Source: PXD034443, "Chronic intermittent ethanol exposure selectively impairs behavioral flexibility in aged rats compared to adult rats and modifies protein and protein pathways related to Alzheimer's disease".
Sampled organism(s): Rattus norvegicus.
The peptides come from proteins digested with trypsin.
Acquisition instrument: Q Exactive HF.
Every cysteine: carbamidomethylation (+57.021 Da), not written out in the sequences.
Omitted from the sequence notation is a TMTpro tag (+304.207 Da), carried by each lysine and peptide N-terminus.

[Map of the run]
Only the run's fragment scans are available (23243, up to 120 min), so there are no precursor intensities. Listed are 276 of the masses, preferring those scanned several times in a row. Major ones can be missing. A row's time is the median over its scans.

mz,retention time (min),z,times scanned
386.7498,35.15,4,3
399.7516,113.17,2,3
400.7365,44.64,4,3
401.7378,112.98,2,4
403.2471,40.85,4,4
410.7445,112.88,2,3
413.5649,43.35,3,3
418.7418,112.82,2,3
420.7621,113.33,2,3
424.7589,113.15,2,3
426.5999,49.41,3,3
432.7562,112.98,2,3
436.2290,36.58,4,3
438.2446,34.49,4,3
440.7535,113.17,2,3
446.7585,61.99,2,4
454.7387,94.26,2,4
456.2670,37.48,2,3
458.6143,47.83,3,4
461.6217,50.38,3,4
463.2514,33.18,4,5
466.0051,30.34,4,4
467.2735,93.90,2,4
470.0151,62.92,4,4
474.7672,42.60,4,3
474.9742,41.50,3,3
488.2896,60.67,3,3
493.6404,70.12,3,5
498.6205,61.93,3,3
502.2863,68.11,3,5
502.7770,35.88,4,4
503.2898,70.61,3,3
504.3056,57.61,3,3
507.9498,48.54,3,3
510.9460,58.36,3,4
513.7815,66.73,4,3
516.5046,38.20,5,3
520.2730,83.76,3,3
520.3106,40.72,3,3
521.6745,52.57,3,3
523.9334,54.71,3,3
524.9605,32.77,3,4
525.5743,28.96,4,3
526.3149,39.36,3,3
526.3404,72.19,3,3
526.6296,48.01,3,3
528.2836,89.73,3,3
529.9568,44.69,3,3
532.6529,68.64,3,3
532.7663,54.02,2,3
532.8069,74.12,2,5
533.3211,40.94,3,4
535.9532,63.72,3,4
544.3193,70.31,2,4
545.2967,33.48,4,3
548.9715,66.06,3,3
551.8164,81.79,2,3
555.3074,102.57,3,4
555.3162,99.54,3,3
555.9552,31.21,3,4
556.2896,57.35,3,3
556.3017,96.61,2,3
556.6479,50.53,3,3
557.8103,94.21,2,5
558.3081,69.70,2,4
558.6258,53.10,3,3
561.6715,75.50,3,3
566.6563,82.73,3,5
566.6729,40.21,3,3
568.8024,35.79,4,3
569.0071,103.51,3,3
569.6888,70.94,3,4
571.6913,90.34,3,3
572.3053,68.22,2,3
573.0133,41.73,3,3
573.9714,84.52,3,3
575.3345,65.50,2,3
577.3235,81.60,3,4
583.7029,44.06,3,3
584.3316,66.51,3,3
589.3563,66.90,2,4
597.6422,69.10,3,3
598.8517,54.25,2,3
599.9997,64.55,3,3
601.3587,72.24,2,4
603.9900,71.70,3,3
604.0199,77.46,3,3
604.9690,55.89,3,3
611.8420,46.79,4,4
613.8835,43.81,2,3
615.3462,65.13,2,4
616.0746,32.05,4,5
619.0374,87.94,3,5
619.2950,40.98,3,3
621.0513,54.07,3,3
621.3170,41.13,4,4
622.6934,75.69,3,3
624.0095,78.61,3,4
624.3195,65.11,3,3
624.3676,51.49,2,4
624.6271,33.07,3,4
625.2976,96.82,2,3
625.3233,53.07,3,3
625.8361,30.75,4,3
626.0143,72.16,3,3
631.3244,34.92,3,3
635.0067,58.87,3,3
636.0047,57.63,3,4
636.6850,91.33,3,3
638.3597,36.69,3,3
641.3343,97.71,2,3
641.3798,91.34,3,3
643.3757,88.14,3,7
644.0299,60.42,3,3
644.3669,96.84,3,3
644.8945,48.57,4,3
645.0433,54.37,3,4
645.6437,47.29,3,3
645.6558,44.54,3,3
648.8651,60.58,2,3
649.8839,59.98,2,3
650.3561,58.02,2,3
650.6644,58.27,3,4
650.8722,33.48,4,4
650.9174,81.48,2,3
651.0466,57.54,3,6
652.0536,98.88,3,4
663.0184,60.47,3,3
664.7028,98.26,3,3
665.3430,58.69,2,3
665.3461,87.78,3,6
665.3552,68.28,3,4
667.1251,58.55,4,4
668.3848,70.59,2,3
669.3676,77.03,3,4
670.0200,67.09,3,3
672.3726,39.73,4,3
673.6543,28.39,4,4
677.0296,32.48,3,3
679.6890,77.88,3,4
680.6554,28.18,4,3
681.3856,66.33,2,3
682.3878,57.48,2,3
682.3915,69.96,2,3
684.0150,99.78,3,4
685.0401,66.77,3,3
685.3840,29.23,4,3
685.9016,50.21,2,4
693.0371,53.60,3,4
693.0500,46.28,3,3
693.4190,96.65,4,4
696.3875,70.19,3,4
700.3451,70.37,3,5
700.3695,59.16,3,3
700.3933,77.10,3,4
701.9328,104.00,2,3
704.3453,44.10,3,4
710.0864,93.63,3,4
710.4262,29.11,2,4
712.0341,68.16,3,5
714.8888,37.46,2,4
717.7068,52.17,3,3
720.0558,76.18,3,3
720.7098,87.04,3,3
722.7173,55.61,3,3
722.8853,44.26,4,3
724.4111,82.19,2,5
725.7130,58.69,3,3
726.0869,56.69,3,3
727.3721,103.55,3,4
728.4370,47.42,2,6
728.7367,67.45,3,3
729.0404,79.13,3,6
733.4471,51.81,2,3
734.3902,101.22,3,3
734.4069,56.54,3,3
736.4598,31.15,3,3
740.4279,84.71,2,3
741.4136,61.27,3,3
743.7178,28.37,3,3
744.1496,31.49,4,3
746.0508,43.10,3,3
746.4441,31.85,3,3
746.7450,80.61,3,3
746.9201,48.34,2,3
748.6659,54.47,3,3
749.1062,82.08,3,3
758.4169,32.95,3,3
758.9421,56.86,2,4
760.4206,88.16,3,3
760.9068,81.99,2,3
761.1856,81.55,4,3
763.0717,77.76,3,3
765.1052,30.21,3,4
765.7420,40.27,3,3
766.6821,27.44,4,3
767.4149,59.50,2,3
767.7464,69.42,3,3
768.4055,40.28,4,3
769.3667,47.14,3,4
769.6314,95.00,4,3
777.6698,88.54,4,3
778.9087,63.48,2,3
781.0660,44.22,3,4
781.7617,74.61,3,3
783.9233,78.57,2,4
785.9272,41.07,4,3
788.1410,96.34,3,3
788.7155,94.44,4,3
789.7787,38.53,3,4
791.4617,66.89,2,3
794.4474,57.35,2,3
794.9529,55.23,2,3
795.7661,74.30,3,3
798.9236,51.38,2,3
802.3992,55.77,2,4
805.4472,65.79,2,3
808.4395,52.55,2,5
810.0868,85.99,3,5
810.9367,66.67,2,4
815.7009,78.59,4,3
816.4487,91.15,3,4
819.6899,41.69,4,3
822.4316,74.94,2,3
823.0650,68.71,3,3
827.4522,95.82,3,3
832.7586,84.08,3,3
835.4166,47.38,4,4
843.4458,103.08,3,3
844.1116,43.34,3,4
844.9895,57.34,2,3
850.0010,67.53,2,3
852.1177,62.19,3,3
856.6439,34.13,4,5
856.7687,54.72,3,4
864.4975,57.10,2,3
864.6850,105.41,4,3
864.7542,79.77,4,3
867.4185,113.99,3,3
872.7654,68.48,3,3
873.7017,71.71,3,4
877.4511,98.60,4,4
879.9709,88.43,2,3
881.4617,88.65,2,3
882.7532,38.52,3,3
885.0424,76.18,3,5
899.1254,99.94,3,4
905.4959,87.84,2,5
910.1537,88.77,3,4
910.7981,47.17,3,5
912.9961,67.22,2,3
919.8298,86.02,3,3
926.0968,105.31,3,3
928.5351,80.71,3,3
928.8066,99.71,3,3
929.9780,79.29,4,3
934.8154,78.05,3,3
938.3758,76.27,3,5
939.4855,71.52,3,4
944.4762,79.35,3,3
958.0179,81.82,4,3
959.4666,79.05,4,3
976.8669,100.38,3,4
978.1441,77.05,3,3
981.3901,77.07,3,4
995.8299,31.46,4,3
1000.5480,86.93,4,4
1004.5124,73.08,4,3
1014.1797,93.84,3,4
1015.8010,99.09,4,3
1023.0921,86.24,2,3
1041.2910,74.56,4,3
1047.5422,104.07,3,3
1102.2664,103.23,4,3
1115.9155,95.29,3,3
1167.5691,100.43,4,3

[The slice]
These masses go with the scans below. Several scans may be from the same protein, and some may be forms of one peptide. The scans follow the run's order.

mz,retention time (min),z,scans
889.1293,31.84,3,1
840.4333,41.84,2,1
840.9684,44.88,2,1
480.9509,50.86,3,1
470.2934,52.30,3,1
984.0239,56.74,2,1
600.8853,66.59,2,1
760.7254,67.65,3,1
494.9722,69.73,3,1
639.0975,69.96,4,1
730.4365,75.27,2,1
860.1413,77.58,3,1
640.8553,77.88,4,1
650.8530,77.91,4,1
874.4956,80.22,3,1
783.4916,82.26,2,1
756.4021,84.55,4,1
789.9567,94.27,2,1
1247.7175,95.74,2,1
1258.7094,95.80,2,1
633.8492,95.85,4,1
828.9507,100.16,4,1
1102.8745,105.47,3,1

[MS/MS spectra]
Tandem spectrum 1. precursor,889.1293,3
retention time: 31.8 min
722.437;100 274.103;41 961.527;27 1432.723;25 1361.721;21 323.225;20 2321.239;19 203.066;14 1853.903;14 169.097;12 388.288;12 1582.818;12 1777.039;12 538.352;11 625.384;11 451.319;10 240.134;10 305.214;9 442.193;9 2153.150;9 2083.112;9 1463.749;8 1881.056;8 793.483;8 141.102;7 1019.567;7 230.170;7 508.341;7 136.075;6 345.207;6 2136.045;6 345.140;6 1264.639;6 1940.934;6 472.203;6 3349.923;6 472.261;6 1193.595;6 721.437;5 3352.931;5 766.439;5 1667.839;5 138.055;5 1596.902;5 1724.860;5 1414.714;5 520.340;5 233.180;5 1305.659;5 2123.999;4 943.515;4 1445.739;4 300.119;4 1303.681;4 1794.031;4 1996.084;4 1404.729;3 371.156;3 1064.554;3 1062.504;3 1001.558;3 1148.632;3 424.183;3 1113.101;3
Possible sequences:
- EDRTGTGTLSVFGM(ox)QARYSLR (35%)
Fragment annotation: Imm-Y 136.075, cleaved tag 305.214, b17^2 1064.554, b10-17 1305.659, b11-17 1404.729

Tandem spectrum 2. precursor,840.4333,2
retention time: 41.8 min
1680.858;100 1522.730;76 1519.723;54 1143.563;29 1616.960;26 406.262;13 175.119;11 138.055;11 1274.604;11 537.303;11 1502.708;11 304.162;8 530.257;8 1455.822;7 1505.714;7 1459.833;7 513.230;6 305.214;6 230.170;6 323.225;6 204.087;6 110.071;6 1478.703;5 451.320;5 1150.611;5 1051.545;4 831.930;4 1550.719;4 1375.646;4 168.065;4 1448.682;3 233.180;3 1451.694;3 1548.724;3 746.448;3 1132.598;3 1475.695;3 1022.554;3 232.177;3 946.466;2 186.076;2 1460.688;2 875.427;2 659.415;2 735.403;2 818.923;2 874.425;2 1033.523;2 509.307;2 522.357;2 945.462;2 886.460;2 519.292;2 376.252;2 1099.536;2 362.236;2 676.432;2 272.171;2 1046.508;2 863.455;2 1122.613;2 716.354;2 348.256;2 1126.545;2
Possible sequences:
- TMPTAGTSVPEER (99%)
Fragment annotation: y1 175.119, y2 304.162, cleaved tag 305.214, b1 406.262, a2 509.307, y4-17 513.230, b2-18 519.292, y4 530.257, b2 537.303, y6 716.354, b4 735.403, b6 863.455, y8 874.425, y8 isotope 875.427, y9 945.462, y9 isotope 946.466, b8-18 1033.523, y10 1046.508, b8 1051.545, a9 1122.613, y11-17 1126.545, b9-18 1132.598, y11 1143.563, b9 1150.611, y12 1274.604

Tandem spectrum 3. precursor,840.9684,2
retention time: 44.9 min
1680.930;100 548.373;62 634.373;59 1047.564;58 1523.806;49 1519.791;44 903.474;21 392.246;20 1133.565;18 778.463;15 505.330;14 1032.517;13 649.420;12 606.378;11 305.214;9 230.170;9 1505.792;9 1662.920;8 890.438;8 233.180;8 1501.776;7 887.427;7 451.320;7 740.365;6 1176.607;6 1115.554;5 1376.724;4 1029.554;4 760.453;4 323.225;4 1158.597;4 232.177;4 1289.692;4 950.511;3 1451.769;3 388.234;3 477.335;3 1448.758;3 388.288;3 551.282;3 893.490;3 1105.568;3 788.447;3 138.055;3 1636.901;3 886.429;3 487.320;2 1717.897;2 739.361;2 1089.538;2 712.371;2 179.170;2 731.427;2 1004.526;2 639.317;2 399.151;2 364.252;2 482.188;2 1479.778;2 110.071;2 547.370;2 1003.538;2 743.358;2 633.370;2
Possible sequences:
- SLEPGDETPK (99%)
Fragment annotation: cleaved tag 305.214, a1 364.252, b1 392.246, int(EPGD) 399.151, y1 451.320, a2 477.335, b2-18 487.320, b2 505.330, y2 548.373, a3 606.378, b3 634.373, y3 649.420, b4 731.427, y4-18 760.453, y4 778.463, b5 788.447, y5 893.490, b6 903.474, y6 950.511, a7 1004.526, y7-18 1029.554, b7 1032.517, y7 1047.564, a8 1105.568, b8-18 1115.554, b8 1133.565, y8-18 1158.597, y8 1176.607, y9 1289.692, precursor 1680.930

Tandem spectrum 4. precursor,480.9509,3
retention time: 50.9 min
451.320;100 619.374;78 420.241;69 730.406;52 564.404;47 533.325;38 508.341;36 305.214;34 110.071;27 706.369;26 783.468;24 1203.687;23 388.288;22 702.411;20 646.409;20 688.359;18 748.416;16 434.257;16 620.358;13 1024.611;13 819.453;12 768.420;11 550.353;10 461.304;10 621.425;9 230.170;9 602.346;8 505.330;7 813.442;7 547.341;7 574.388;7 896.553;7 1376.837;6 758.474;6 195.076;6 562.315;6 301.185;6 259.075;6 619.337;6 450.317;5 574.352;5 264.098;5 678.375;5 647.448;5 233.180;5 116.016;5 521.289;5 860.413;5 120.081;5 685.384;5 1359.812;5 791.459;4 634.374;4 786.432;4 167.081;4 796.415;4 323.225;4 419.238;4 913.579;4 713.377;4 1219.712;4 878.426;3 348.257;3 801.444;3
Possible sequences:
- DLS(-h2o)QM(ox)LK (40%)
Fragment annotation: cleaved tag 305.214, b1 420.241, y1 451.320, a2 505.330, b2 533.325, y2 564.404, a3 574.352, b3 602.346, a4 702.411, b4-17 713.377, b4 730.406, b5-64 813.442, b5-17 860.413

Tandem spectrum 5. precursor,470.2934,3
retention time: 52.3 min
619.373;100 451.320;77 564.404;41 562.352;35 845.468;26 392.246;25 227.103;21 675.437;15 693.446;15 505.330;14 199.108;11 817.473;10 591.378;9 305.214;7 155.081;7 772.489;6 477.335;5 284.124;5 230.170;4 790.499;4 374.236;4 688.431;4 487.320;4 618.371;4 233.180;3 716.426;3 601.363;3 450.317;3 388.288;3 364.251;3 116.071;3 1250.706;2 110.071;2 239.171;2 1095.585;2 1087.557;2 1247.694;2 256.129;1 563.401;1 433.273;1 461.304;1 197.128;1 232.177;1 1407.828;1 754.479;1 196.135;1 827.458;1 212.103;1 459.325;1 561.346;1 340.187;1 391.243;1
Possible sequences:
- SIGGPELK (99%)
Fragment annotation: int(GP) 155.081, int(PE-28) 199.108, int(GGP) 212.103, int(PE) 227.103, int(GPE) 284.124, cleaved tag 305.214, int(PEL) 340.187, a1 364.251, b1 392.246, y1 451.320, a2 477.335, b2-18 487.320, b2 505.330, b3 562.352, y2 564.404, a4 591.378, b4-18 601.363, b4 619.373, y3-18 675.437, a5 688.431, y3 693.446, b5 716.426, y4-18 772.489, y4 790.499, a6 817.473, b6-18 827.458, b6 845.468

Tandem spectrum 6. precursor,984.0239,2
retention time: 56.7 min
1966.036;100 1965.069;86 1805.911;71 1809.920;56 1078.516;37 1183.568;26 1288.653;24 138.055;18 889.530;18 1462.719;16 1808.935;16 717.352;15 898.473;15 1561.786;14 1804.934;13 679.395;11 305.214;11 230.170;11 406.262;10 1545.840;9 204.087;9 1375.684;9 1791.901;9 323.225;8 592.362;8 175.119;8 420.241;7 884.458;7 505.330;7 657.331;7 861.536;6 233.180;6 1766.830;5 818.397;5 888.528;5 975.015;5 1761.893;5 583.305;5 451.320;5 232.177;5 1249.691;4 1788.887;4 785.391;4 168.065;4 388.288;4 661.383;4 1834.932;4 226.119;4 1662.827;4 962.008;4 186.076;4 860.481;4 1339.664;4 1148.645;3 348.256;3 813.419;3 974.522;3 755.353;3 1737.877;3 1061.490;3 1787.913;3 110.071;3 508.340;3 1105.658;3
Possible sequences:
- TVSSPIPYTPSPSSSR (99%)
Fragment annotation: y1 175.119, cleaved tag 305.214, b1 406.262, b2 505.330, b3 592.362, b4-18 661.383, b4 679.395, y7 717.352, y8 818.397, a6 861.536, b6 889.530, precursor-18^2 975.015, y10-17 1061.490, y10 1078.516, y12 1288.653, y13 1375.684, y14 1462.719, y15 1561.786

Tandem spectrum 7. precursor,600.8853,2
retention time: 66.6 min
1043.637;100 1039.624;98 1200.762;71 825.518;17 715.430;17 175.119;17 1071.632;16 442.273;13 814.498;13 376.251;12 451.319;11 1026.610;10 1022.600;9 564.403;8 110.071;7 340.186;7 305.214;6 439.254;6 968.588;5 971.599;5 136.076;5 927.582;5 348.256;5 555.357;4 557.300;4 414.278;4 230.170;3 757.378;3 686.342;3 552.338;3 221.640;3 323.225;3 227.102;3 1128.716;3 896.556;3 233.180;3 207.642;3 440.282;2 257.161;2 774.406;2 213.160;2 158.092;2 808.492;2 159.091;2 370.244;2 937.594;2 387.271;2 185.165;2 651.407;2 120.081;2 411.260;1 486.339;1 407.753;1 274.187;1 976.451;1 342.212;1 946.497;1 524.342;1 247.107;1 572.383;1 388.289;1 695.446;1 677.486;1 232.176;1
Possible sequences:
- APELVLVR (99%)
Fragment annotation: y1-17 158.092, y1 175.119, y2-17 257.161, y2 274.187, cleaved tag 305.214, a1 348.256, y3-17 370.244, b1 376.251, y3 387.271, y4 486.339, b4 715.430, y7-17 808.492, b5 814.498, y7 825.518, b6 927.582, precursor 1200.762

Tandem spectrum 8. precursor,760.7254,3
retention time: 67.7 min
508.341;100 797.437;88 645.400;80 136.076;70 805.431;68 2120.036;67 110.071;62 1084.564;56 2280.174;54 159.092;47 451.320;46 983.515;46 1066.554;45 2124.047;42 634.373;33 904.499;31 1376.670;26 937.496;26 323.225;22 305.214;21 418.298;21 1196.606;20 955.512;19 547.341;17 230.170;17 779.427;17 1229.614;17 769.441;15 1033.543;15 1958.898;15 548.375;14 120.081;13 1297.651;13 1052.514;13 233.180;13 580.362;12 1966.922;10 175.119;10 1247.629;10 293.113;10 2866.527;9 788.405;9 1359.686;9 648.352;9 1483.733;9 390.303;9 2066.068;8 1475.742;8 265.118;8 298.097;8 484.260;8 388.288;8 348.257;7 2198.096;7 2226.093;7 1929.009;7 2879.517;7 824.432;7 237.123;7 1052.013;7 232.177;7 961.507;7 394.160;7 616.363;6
Possible sequences:
- IESYWTYEVCHGK (99%)
Fragment annotation: Imm-H 110.071, Imm-Y 136.076, Imm-W 159.092, int(TY-28) 237.123, int(TY) 265.118, int(YE) 293.113, int(CH) 298.097, cleaved tag 305.214, a1 390.303, int(TYE) 394.160, b1 418.298, y1 451.320, y2 508.341, b2 547.341, b3-18 616.363, b3 634.373, y3 645.400, a4 769.441, b4-18 779.427, y4-17 788.405, b4 797.437, y4 805.431, y5 904.499, b5 983.515, y6 1033.543, b6-18 1066.554, b6 1084.564, y7 1196.606, b7-18 1229.614, b7 1247.629, y8 1297.651, b8 1376.670, b9 1475.742, y9 1483.733, precursor 2280.174

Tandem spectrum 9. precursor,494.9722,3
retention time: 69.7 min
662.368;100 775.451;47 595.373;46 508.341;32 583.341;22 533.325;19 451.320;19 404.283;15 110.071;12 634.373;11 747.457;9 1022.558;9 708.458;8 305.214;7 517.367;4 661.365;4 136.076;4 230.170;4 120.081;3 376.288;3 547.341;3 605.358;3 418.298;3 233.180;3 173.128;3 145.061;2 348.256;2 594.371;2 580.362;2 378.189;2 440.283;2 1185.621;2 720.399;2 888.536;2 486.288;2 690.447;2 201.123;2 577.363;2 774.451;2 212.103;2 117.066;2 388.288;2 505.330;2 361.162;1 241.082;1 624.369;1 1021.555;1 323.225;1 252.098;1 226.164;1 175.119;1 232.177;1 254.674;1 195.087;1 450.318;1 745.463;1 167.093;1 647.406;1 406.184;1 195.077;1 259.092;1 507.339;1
Possible sequences:
- VEEILSGK (99%)
Fragment annotation: int(SG-28) 117.066, int(SG) 145.061, int(LS-28) 173.128, int(LS) 201.123, y1^2 226.164, int(EE-18) 241.082, y2^2 254.674, int(EE) 259.092, cleaved tag 305.214, a1 376.288, b1 404.283, y1 451.320, a2 505.330, y2 508.341, b2 533.325, y3-18 577.363, y3 595.373, a3 634.373, b3 662.368, y4-18 690.447, y4 708.458, a4 747.457, b4 775.451, b5 888.536

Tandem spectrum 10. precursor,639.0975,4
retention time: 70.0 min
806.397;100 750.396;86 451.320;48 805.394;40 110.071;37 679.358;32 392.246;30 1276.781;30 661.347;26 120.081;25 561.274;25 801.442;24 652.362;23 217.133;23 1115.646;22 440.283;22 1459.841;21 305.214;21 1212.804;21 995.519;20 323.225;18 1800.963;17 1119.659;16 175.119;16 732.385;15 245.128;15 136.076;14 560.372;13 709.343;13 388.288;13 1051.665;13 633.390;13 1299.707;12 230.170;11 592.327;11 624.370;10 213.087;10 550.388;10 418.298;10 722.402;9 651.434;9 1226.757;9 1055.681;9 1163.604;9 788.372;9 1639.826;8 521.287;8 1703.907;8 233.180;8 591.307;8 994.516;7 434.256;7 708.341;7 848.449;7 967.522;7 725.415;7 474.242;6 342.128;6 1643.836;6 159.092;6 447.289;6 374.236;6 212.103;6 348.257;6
Possible sequences:
- SPYTPDEPKEPIWVMR (99%)
Fragment annotation: Imm-Y 136.076, Imm-W 159.092, y1 175.119, cleaved tag 305.214, b1 392.246, y4 591.307, a3 624.370, b3 652.362, y6 801.442, y9 1459.841, y11 1703.907, y12 1800.963
Probably mixed in: ESASAPFIPFSGGGQR (3+), giving y5 474.242, b2 521.287, y6 561.274, b3 592.327, b4 679.358, y7 708.341, b5 750.396, y8 805.394, b7 994.516

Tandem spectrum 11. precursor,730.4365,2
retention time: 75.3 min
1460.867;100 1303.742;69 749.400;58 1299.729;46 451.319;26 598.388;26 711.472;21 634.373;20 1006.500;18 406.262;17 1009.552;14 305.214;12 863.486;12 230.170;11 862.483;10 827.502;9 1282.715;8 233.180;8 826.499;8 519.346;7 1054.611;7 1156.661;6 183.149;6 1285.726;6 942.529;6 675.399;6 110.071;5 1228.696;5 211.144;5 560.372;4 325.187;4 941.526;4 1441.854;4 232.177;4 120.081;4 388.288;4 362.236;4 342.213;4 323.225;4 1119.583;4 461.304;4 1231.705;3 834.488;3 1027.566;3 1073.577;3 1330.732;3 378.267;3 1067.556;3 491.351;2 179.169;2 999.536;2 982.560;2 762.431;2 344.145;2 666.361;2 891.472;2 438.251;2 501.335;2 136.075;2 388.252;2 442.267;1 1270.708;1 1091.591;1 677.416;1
Possible sequences:
- TIDDIFK (99%)
Fragment annotation: Imm-F 120.081, cleaved tag 305.214, int(IDD) 344.145, a1 378.267, b1 406.262, y1 451.319, a2 491.351, b2-18 501.335, b2 519.346, y2 598.388, b3 634.373, y3 711.472, b4 749.400, y4 826.499, a5 834.488, b5 862.483, y5 941.526, b6 1009.552, y6 1054.611

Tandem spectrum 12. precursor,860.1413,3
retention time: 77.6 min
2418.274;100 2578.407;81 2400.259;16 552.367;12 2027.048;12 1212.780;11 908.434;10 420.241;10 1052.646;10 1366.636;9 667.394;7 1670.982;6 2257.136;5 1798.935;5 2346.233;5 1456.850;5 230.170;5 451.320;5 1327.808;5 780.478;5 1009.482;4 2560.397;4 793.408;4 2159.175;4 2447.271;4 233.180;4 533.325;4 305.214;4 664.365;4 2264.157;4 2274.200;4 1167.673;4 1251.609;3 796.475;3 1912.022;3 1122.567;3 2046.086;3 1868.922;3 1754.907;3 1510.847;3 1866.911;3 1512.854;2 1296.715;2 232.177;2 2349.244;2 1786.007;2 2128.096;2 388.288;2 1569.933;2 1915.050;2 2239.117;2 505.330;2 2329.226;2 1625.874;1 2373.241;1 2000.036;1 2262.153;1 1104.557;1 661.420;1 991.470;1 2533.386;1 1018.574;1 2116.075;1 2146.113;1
Possible sequences:
- DIMEDTIEDKLDTK (99%)
Fragment annotation: cleaved tag 305.214, b1 420.241, y1 451.320, a2 505.330, b2 533.325, y2 552.367, int(DKL) 661.420, b3 664.365, y3 667.394, y4 780.478, b4 793.408, b5 908.434, b6-18 991.470, b6 1009.482, b7-18 1104.557, b7 1122.567, y5 1212.780, b8 1251.609, y6 1327.808, b9 1366.636, y7 1456.850, y8 1569.933, y9 1670.982, y10 1786.007, b10 1798.935, b11 1912.022, y11 1915.050, b12 2027.048, y12 2046.086, b13 2128.096, y13 2159.175, precursor 2578.407

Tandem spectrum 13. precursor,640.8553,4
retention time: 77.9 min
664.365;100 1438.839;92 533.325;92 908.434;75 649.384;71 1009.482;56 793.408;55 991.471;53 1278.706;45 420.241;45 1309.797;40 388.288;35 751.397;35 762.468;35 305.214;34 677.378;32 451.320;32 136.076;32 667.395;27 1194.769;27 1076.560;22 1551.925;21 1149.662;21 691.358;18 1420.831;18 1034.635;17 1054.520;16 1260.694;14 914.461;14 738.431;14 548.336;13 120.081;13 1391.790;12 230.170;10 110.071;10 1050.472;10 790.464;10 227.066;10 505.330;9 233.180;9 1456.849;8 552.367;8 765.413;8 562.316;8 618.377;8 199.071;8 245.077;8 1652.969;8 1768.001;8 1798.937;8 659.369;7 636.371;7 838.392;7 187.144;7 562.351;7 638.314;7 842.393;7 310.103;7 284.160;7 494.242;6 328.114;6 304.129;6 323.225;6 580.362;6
Relative to scan 12, the neutral mass is about 18.01 Da lighter. The peaks in common include that scan's b2, b3, b4, b5, b6, b10, y1 and y2. Moved by the same mass: that scan's y3 to 649.384, y4 to 762.468, y5 to 1194.769, y6 to 1309.797, y7 to 1438.839.
Possible sequences:
- DIMEDTIEDKLD(-h2o)TK (75%)
- DIMEDTIEDKLDT(-h2o)K (5%)
Too few site-determining ions to place the modification firmly.
Fragment annotation (best match): int(D(-h2o)T) 199.071, int(ED-18) 227.066, int(ED) 245.077, cleaved tag 305.214, b1 420.241, y1 451.320, a2 505.330, b2 533.325, int(DK) 548.336, y2 552.367, a3 636.371, y3 649.384, int(EDK-18) 659.369, b3 664.365, int(EDK) 677.378, y4 762.468, a4 765.413, int(IEDK) 790.464, b4 793.408, b5 908.434, b6-18 991.471, b6 1009.482, y5 1194.769, y6 1309.797, y7-18 1420.831, y7 1438.839, y8 1551.925, y9 1652.969, y10 1768.001, b10 1798.937

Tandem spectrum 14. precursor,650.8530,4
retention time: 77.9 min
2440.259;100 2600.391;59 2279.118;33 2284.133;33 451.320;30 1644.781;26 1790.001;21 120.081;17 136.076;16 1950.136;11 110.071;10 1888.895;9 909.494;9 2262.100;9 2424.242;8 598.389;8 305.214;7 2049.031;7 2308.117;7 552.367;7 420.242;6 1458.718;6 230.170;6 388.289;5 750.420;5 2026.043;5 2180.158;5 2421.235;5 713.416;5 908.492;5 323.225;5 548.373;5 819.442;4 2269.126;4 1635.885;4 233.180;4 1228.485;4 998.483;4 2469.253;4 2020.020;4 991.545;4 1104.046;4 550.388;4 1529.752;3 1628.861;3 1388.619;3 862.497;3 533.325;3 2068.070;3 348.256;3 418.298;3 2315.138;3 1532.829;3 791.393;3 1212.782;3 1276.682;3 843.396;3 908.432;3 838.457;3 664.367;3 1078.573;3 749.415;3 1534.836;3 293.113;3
Compared with scan 12, the neutral mass is about 21.98 Da heavier. The peaks in common include scan 12's b1, b2, b3, b5, y1, y2 and y5. Shifted by that mass: scan 12's b9 to 1388.619, b12 to 2049.031, y12 to 2068.070.
Possible sequences:
- DIMEDTIEDKLDTK plus a sodium ion in place of a proton (+21.982 Da), site not determined (75%)
Fragment annotation: cleaved tag 305.214, b1 420.242, y1 451.320, b2 533.325, y2 552.367, b3 664.367, b5 908.432, y5 1212.782, b9 1388.619, b12 2049.031, y12 2068.070, precursor 2600.391

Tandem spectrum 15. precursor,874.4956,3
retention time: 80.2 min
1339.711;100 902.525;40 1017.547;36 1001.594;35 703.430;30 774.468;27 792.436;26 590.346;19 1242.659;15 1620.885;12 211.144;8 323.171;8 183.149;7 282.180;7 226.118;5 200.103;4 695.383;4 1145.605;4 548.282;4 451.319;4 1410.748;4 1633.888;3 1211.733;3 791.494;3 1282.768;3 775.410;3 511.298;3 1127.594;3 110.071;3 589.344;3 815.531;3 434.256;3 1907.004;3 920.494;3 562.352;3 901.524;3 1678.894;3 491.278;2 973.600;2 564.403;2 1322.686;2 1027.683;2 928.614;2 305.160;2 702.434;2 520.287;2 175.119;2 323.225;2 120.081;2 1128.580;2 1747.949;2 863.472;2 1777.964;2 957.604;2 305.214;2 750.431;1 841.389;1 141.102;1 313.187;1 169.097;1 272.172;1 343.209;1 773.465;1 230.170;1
Possible sequences:
- EGVLAQVPLAPPQPGAPPSPAPAR (99%)
Fragment annotation: int(AP-28) 141.102, int(AP) 169.097, y1 175.119, int(PL-28) 183.149, int(AQ) 200.103, int(PL) 211.144, int(PQ) 226.118, int(PLA) 282.180, cleaved tag 305.214, int(LAQ) 313.187, int(PPQ) 323.171, y3 343.209, b1 434.256, b2 491.278, y5 511.298, int(PPQPGA) 548.282, a3 562.352, b3 590.346, y7 695.383, b4 703.430, b5 774.468, y8-17 775.410, y8 792.436, y9 863.472, b6 902.525, y10 920.494, a7 973.600, b7 1001.594, y11 1017.547, y12-18 1127.594, y12-17 1128.580, y12 1145.605, b9 1211.733, y13 1242.659, b10 1282.768, y14-17 1322.686, y14 1339.711, y15 1410.748, y17 1620.885

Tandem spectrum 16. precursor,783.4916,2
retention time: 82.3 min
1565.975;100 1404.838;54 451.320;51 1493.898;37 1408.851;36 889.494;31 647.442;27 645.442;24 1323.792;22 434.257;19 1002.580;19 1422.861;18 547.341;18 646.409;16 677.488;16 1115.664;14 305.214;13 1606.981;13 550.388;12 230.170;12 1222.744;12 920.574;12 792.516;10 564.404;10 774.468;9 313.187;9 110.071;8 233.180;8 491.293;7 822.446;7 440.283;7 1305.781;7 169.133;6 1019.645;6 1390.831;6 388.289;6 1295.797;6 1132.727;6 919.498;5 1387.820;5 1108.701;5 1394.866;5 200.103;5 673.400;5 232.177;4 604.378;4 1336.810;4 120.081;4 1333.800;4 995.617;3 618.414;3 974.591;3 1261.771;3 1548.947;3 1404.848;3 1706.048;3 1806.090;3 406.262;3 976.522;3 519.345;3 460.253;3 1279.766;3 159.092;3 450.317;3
Possible sequences:
- ELVQDLLK (99%)
Fragment annotation: cleaved tag 305.214, a1 406.262, b1 434.257, y1 451.320, a2 519.345, b2 547.341, y2 564.404, a3 618.414, b3 646.409, y3 677.488, b4 774.468, y4 792.516, b5 889.494, y5 920.574, b6 1002.580, y6 1019.645, b7 1115.664, y7 1132.727, precursor 1565.975

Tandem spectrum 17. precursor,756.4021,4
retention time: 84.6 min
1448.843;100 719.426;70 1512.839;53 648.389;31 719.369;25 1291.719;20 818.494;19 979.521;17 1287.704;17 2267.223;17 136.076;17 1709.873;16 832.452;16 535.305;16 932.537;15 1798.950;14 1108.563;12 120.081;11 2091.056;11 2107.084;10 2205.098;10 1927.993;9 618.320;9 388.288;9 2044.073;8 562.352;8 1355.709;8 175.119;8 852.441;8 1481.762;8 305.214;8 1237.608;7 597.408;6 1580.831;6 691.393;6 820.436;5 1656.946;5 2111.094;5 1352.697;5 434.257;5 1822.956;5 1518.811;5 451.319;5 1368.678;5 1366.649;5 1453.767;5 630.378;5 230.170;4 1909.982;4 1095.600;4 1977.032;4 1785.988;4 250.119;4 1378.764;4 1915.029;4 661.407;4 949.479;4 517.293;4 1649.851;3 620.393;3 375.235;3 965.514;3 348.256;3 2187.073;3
Possible sequences:
- ETLAVNYEKEEEFLTNELSR (99%)
Fragment annotation: Imm-F 120.081, Imm-Y 136.076, y1 175.119, cleaved tag 305.214, y3 375.235, b1 434.257, b2-18 517.293, b2 535.305, int(EK) 562.352, y5 618.320, a3 620.393, b3-18 630.378, b3 648.389, int(EKE) 691.393, y6 719.369, b4 719.426, b5 818.494, int(EKEE) 820.436, y7 832.452, b6 932.537, y8 979.521, b7 1095.600, y9 1108.563, y10 1237.608, y11 1366.649, b9 1656.946, b10 1785.988, y12 1798.950, y13-18 1909.982, b11 1915.029, y13 1927.993, b12 2044.073, y14 2091.056, y15-18 2187.073, y15 2205.098

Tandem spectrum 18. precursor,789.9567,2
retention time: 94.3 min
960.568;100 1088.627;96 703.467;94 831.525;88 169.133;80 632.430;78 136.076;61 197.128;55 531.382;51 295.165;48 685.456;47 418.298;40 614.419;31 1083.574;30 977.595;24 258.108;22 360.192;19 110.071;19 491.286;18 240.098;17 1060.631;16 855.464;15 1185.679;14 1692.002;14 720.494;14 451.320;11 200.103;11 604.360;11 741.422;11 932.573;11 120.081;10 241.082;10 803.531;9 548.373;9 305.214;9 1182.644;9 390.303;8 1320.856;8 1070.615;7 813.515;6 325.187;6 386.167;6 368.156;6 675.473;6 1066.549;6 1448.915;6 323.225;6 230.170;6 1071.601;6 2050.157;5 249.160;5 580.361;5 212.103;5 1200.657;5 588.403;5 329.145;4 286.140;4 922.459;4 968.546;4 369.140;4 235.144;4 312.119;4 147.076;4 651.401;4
Possible sequences:
- LLTAQEQPVYI (99%)
Fragment annotation: Imm-Y 136.076, int(PV-28) 169.133, int(PV) 197.128, int(AQ) 200.103, int(QE-18) 240.098, int(QE) 258.108, y2 295.165, cleaved tag 305.214, int(QPV) 325.187, int(AQE) 329.145, int(PVY) 360.192, int(QEQ-18) 368.156, int(QEQ) 386.167, a1 390.303, b1 418.298, y4 491.286, b2 531.382, b3-18 614.419, b3 632.430, a4 675.473, b4-18 685.456, b4 703.467, a5 803.531, b5-18 813.515, b5 831.525, a6 932.573, b6 960.568, a7 1060.631, b7-18 1070.615, b7-17 1071.601, b7 1088.627, b8 1185.679

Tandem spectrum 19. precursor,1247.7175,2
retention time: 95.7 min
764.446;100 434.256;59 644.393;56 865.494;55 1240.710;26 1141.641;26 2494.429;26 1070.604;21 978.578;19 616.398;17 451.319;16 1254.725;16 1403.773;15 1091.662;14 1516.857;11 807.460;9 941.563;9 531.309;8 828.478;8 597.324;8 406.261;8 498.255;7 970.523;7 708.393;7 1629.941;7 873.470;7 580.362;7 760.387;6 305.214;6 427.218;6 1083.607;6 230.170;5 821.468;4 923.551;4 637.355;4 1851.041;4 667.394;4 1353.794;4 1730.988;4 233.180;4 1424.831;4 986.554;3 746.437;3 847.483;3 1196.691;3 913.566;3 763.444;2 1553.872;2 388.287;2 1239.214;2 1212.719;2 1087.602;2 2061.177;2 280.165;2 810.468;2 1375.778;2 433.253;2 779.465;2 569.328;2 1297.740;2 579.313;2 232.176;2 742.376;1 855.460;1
Possible sequences:
- EPLPSLEAVYLITPSEK (99%)
Fragment annotation: cleaved tag 305.214, a1 406.261, int(PSLE) 427.218, b1 434.256, y1 451.319, int(PSLEA) 498.255, b2 531.309, y2 580.362, int(PSLEAV) 597.324, a3 616.398, int(PLPSLE) 637.355, b3 644.393, y3 667.394, y4-18 746.437, y4 764.446, b5-18 810.468, b5 828.478, y5-18 847.483, y5 865.494, a6 913.566, b6-18 923.551, b6 941.563, y6 978.578, b7 1070.604, y7 1091.662, b8 1141.641, a9 1212.719, precursor-17^2 1239.214, b9 1240.710, y8 1254.725, y9 1353.794, a10 1375.778, b10 1403.773, y10 1424.831, b11 1516.857, y11 1553.872, b12 1629.941, b13 1730.988, y14 1851.041, y16 2061.177, precursor 2494.429

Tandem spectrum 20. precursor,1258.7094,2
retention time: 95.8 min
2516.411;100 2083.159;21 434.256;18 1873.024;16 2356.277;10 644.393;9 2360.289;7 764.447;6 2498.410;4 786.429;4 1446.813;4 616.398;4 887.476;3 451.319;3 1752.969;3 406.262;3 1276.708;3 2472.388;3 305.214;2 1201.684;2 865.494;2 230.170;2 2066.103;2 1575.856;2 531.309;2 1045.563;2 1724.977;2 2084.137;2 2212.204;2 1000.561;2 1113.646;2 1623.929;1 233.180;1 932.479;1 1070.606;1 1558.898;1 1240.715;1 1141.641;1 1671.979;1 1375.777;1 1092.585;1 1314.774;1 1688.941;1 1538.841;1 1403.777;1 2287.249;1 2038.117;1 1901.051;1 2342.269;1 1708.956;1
Relative to scan 19, the neutral mass is about 21.98 Da heavier. Shared peaks include that scan's b1, b2, b3, b7, b8, b9, b10 and y1. Moved by the same mass: that scan's y4 to 786.429, y5 to 887.476, y6 to 1000.561, y7 to 1113.646, y8 to 1276.708.
Possible sequences:
- EPLPSLEAVYLITPSEK + a sodium ion in place of a proton (+21.982 Da) (site open) (90%)
Fragment annotation: cleaved tag 305.214, a1 406.262, b1 434.256, y1 451.319, b2 531.309, a3 616.398, b3 644.393, y4 786.429, y5 887.476, y6 1000.561, b7 1070.606, y7 1113.646, b8 1141.641, b9 1240.715, y8 1276.708, y9 1375.777, b10 1403.777, y10 1446.813, y11 1575.856, y12 1688.941, y14 1873.024, a16 2038.117, b16 2066.103, y16 2083.159, precursor 2516.411

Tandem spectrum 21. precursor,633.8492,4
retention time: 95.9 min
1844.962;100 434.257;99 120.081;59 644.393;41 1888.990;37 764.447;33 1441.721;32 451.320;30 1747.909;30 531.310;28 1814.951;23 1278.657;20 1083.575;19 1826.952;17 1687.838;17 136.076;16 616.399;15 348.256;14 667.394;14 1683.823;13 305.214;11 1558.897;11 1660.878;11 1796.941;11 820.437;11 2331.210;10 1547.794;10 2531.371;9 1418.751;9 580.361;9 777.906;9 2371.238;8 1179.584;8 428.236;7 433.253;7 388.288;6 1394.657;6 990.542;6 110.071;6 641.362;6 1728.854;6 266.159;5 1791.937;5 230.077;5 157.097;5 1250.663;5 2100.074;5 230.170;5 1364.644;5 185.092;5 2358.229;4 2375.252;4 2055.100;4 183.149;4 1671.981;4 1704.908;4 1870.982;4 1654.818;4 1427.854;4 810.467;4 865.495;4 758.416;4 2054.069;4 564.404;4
Against scan 19, the neutral mass is about 37.95 Da heavier. Recurring here: scan 19's b1, b2, b3, y1, y2, y3, y4 and y5. Shifted by that mass: scan 19's b8 to 1179.584, b9 to 1278.657, b10 to 1441.721, y14 to 1888.990.
Possible sequences:
- EPLPSLEAVYLITPSEK, carrying a calcium ion in place of two protons (+37.947 Da) at an undetermined site (90%)
Fragment annotation: Imm-Y 136.076, int(PS-28) 157.097, int(PS) 185.092, cleaved tag 305.214, y5^2 433.253, b1 434.257, y1 451.320, b2 531.310, y2 580.361, a3 616.399, b3 644.393, y3 667.394, y4 764.447, b5-18 810.467, y5 865.495, b8 1179.584, a9 1250.663, b9 1278.657, b10 1441.721, y12 1704.908, y13 1791.937, y14-18 1870.982, y14 1888.990

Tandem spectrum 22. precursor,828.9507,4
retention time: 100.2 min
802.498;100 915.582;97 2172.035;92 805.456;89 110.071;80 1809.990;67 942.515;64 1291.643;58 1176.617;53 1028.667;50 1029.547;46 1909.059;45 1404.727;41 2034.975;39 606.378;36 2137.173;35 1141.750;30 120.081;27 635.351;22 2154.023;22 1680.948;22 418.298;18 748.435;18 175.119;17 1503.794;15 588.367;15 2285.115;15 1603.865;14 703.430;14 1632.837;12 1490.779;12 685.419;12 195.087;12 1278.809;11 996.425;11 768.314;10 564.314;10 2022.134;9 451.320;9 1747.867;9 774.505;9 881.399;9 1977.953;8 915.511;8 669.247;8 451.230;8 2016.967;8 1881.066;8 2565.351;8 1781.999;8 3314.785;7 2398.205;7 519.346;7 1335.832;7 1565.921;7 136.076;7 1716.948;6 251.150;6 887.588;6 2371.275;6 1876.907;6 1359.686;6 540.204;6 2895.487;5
Possible sequences:
- ITSPVLIIHGTEDEVIDFSHGLALFER (99%)
Fragment annotation: Imm-H 110.071, Imm-F 120.081, y1 175.119, int(HG) 195.087, int(IH) 251.150, b1 418.298, y3 451.230, b2 519.346, y4 564.314, b3-18 588.367, b3 606.378, y5 635.351, b4-18 685.419, b4 703.430, y6 748.435, a5 774.505, b5 802.498, y7 805.456, a6 887.588, b6 915.582, y8 942.515, b7 1028.667, y9 1029.547, b8 1141.750, y10 1176.617, b9 1278.809, y11 1291.643, b10 1335.832, y12 1404.727, y13 1503.794, b12 1565.921, y14 1632.837, b13 1680.948, y15 1747.867, a14 1781.999, b14 1809.990, y16 1876.907, a15 1881.066, b15 1909.059, y17 1977.953, y18-18 2016.967, b16 2022.134, y18 2034.975, b17 2137.173, y19-18 2154.023, y19 2172.035, y20 2285.115, b19 2371.275, y21 2398.205, b21 2565.351, y26 2895.487

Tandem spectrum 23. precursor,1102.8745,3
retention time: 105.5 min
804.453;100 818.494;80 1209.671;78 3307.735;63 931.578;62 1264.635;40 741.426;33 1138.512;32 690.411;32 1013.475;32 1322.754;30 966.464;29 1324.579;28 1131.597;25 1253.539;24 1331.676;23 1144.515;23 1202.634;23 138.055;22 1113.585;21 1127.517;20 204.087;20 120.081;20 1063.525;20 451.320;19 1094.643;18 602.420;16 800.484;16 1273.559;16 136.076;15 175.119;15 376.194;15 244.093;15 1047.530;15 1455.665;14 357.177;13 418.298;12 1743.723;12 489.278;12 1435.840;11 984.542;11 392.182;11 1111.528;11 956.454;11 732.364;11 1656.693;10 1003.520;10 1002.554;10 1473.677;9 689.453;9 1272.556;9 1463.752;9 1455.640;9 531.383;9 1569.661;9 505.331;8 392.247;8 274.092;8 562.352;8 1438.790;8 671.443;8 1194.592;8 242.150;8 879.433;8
Possible sequences:
- LLASEIYDILQSSNMADGDSFNEINSR (99%)
Fragment annotation: Imm-F 120.081, Imm-Y 136.076, y1 175.119, int(LQ) 242.150, int(NE) 244.093, int(NEI) 357.177, y3 376.194, int(IYD) 392.182, b1 418.298, y4 489.278, b2 531.383, b3 602.420, b4-18 671.443, b4 689.453, y6 732.364, b5-18 800.484, b5 818.494, y7 879.433, b6 931.578, y8 966.464, b7 1094.643, y10 1138.512, b8 1209.671, y11 1253.539, b9 1322.754, y12 1324.579, b10 1435.840, y14 1569.661, y15 1656.693, y16 1743.723

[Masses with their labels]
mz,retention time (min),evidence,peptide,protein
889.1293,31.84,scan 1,EDRTGTGTLSVFGM(ox)QARYSLR (only a guess),-
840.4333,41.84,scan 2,TMPTAGTSVPEER,Dgkb
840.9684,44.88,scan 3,SLEPGDETPK,Prrc2a
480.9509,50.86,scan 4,DLS(-h2o)QM(ox)LK (only a guess),"Stxbp1 (or a close relative), if the peptide is right"
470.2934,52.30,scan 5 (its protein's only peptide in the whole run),SIGGPELK,Pir (rests on one peptide)
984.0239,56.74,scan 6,TVSSPIPYTPSPSSSR,Ccdc6
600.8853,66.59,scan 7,APELVLVR,Plcd3
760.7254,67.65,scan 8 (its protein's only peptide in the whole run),IESYWTYEVCHGK,Erlec1 (rests on one peptide)
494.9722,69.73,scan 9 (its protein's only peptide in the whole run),VEEILSGK,Far1 (rests on one peptide)
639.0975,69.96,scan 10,SPYTPDEPKEPIWVMR,Apba1
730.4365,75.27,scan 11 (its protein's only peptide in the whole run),TIDDIFK,Plcl1 (rests on one peptide)
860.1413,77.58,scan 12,DIMEDTIEDKLDTK,Stxbp1
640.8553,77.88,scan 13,DIMEDTIEDKLD(-h2o)TK (uncertain),"Stxbp1, if the peptide is right"
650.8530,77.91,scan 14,DIMEDTIEDKLDTK + a sodium ion in place of a proton (+21.982 Da) (site open) (uncertain),"Stxbp1, if the peptide is right"
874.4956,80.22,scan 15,EGVLAQVPLAPPQPGAPPSPAPAR,Prrc2a
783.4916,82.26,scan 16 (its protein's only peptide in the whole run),ELVQDLLK,Sec24a (rests on one peptide)
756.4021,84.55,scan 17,ETLAVNYEKEEEFLTNELSR,Ccdc6
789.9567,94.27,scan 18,LLTAQEQPVYI,Apba1
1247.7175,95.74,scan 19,EPLPSLEAVYLITPSEK,Stxbp1
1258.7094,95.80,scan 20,EPLPSLEAVYLITPSEK with a sodium ion in place of a proton (+21.982 Da); the site is not settled,Stxbp1
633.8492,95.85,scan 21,EPLPSLEAVYLITPSEK + a calcium ion in place of two protons (+37.947 Da) (site open),Stxbp1
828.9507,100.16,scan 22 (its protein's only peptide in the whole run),ITSPVLIIHGTEDEVIDFSHGLALFER,Abhd17b (rests on one peptide)
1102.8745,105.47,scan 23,LLASEIYDILQSSNMADGDSFNEINSR,Armc1

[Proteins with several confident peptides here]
- Scans 3 and 15: 2 peptides of Protein PRRC2A (Prrc2a, Q6MG48). These scans cover residues 972-981 and 1132-1155 of its 2161 residues.
- Scans 6 and 17: 2 peptides of Coiled-coil domain containing 6 (Ccdc6, D4AEK9). These scans cover residues 121-140 and 342-357 of its 470 residues.
- Scans 10 and 18: 2 peptides of Amyloid-beta A4 precursor protein-binding family A member 1 (Apba1, O35430). These scans cover residues 369-384 and 829-839 of its 839 residues.
- Scans 12, 19, 20 and 21: 2 peptides of Syntaxin-binding protein 1 (Stxbp1, P61765). These scans cover residues 66-82 and 484-497 of its 594 residues. Scans 4, 13 and 14 may belong here too.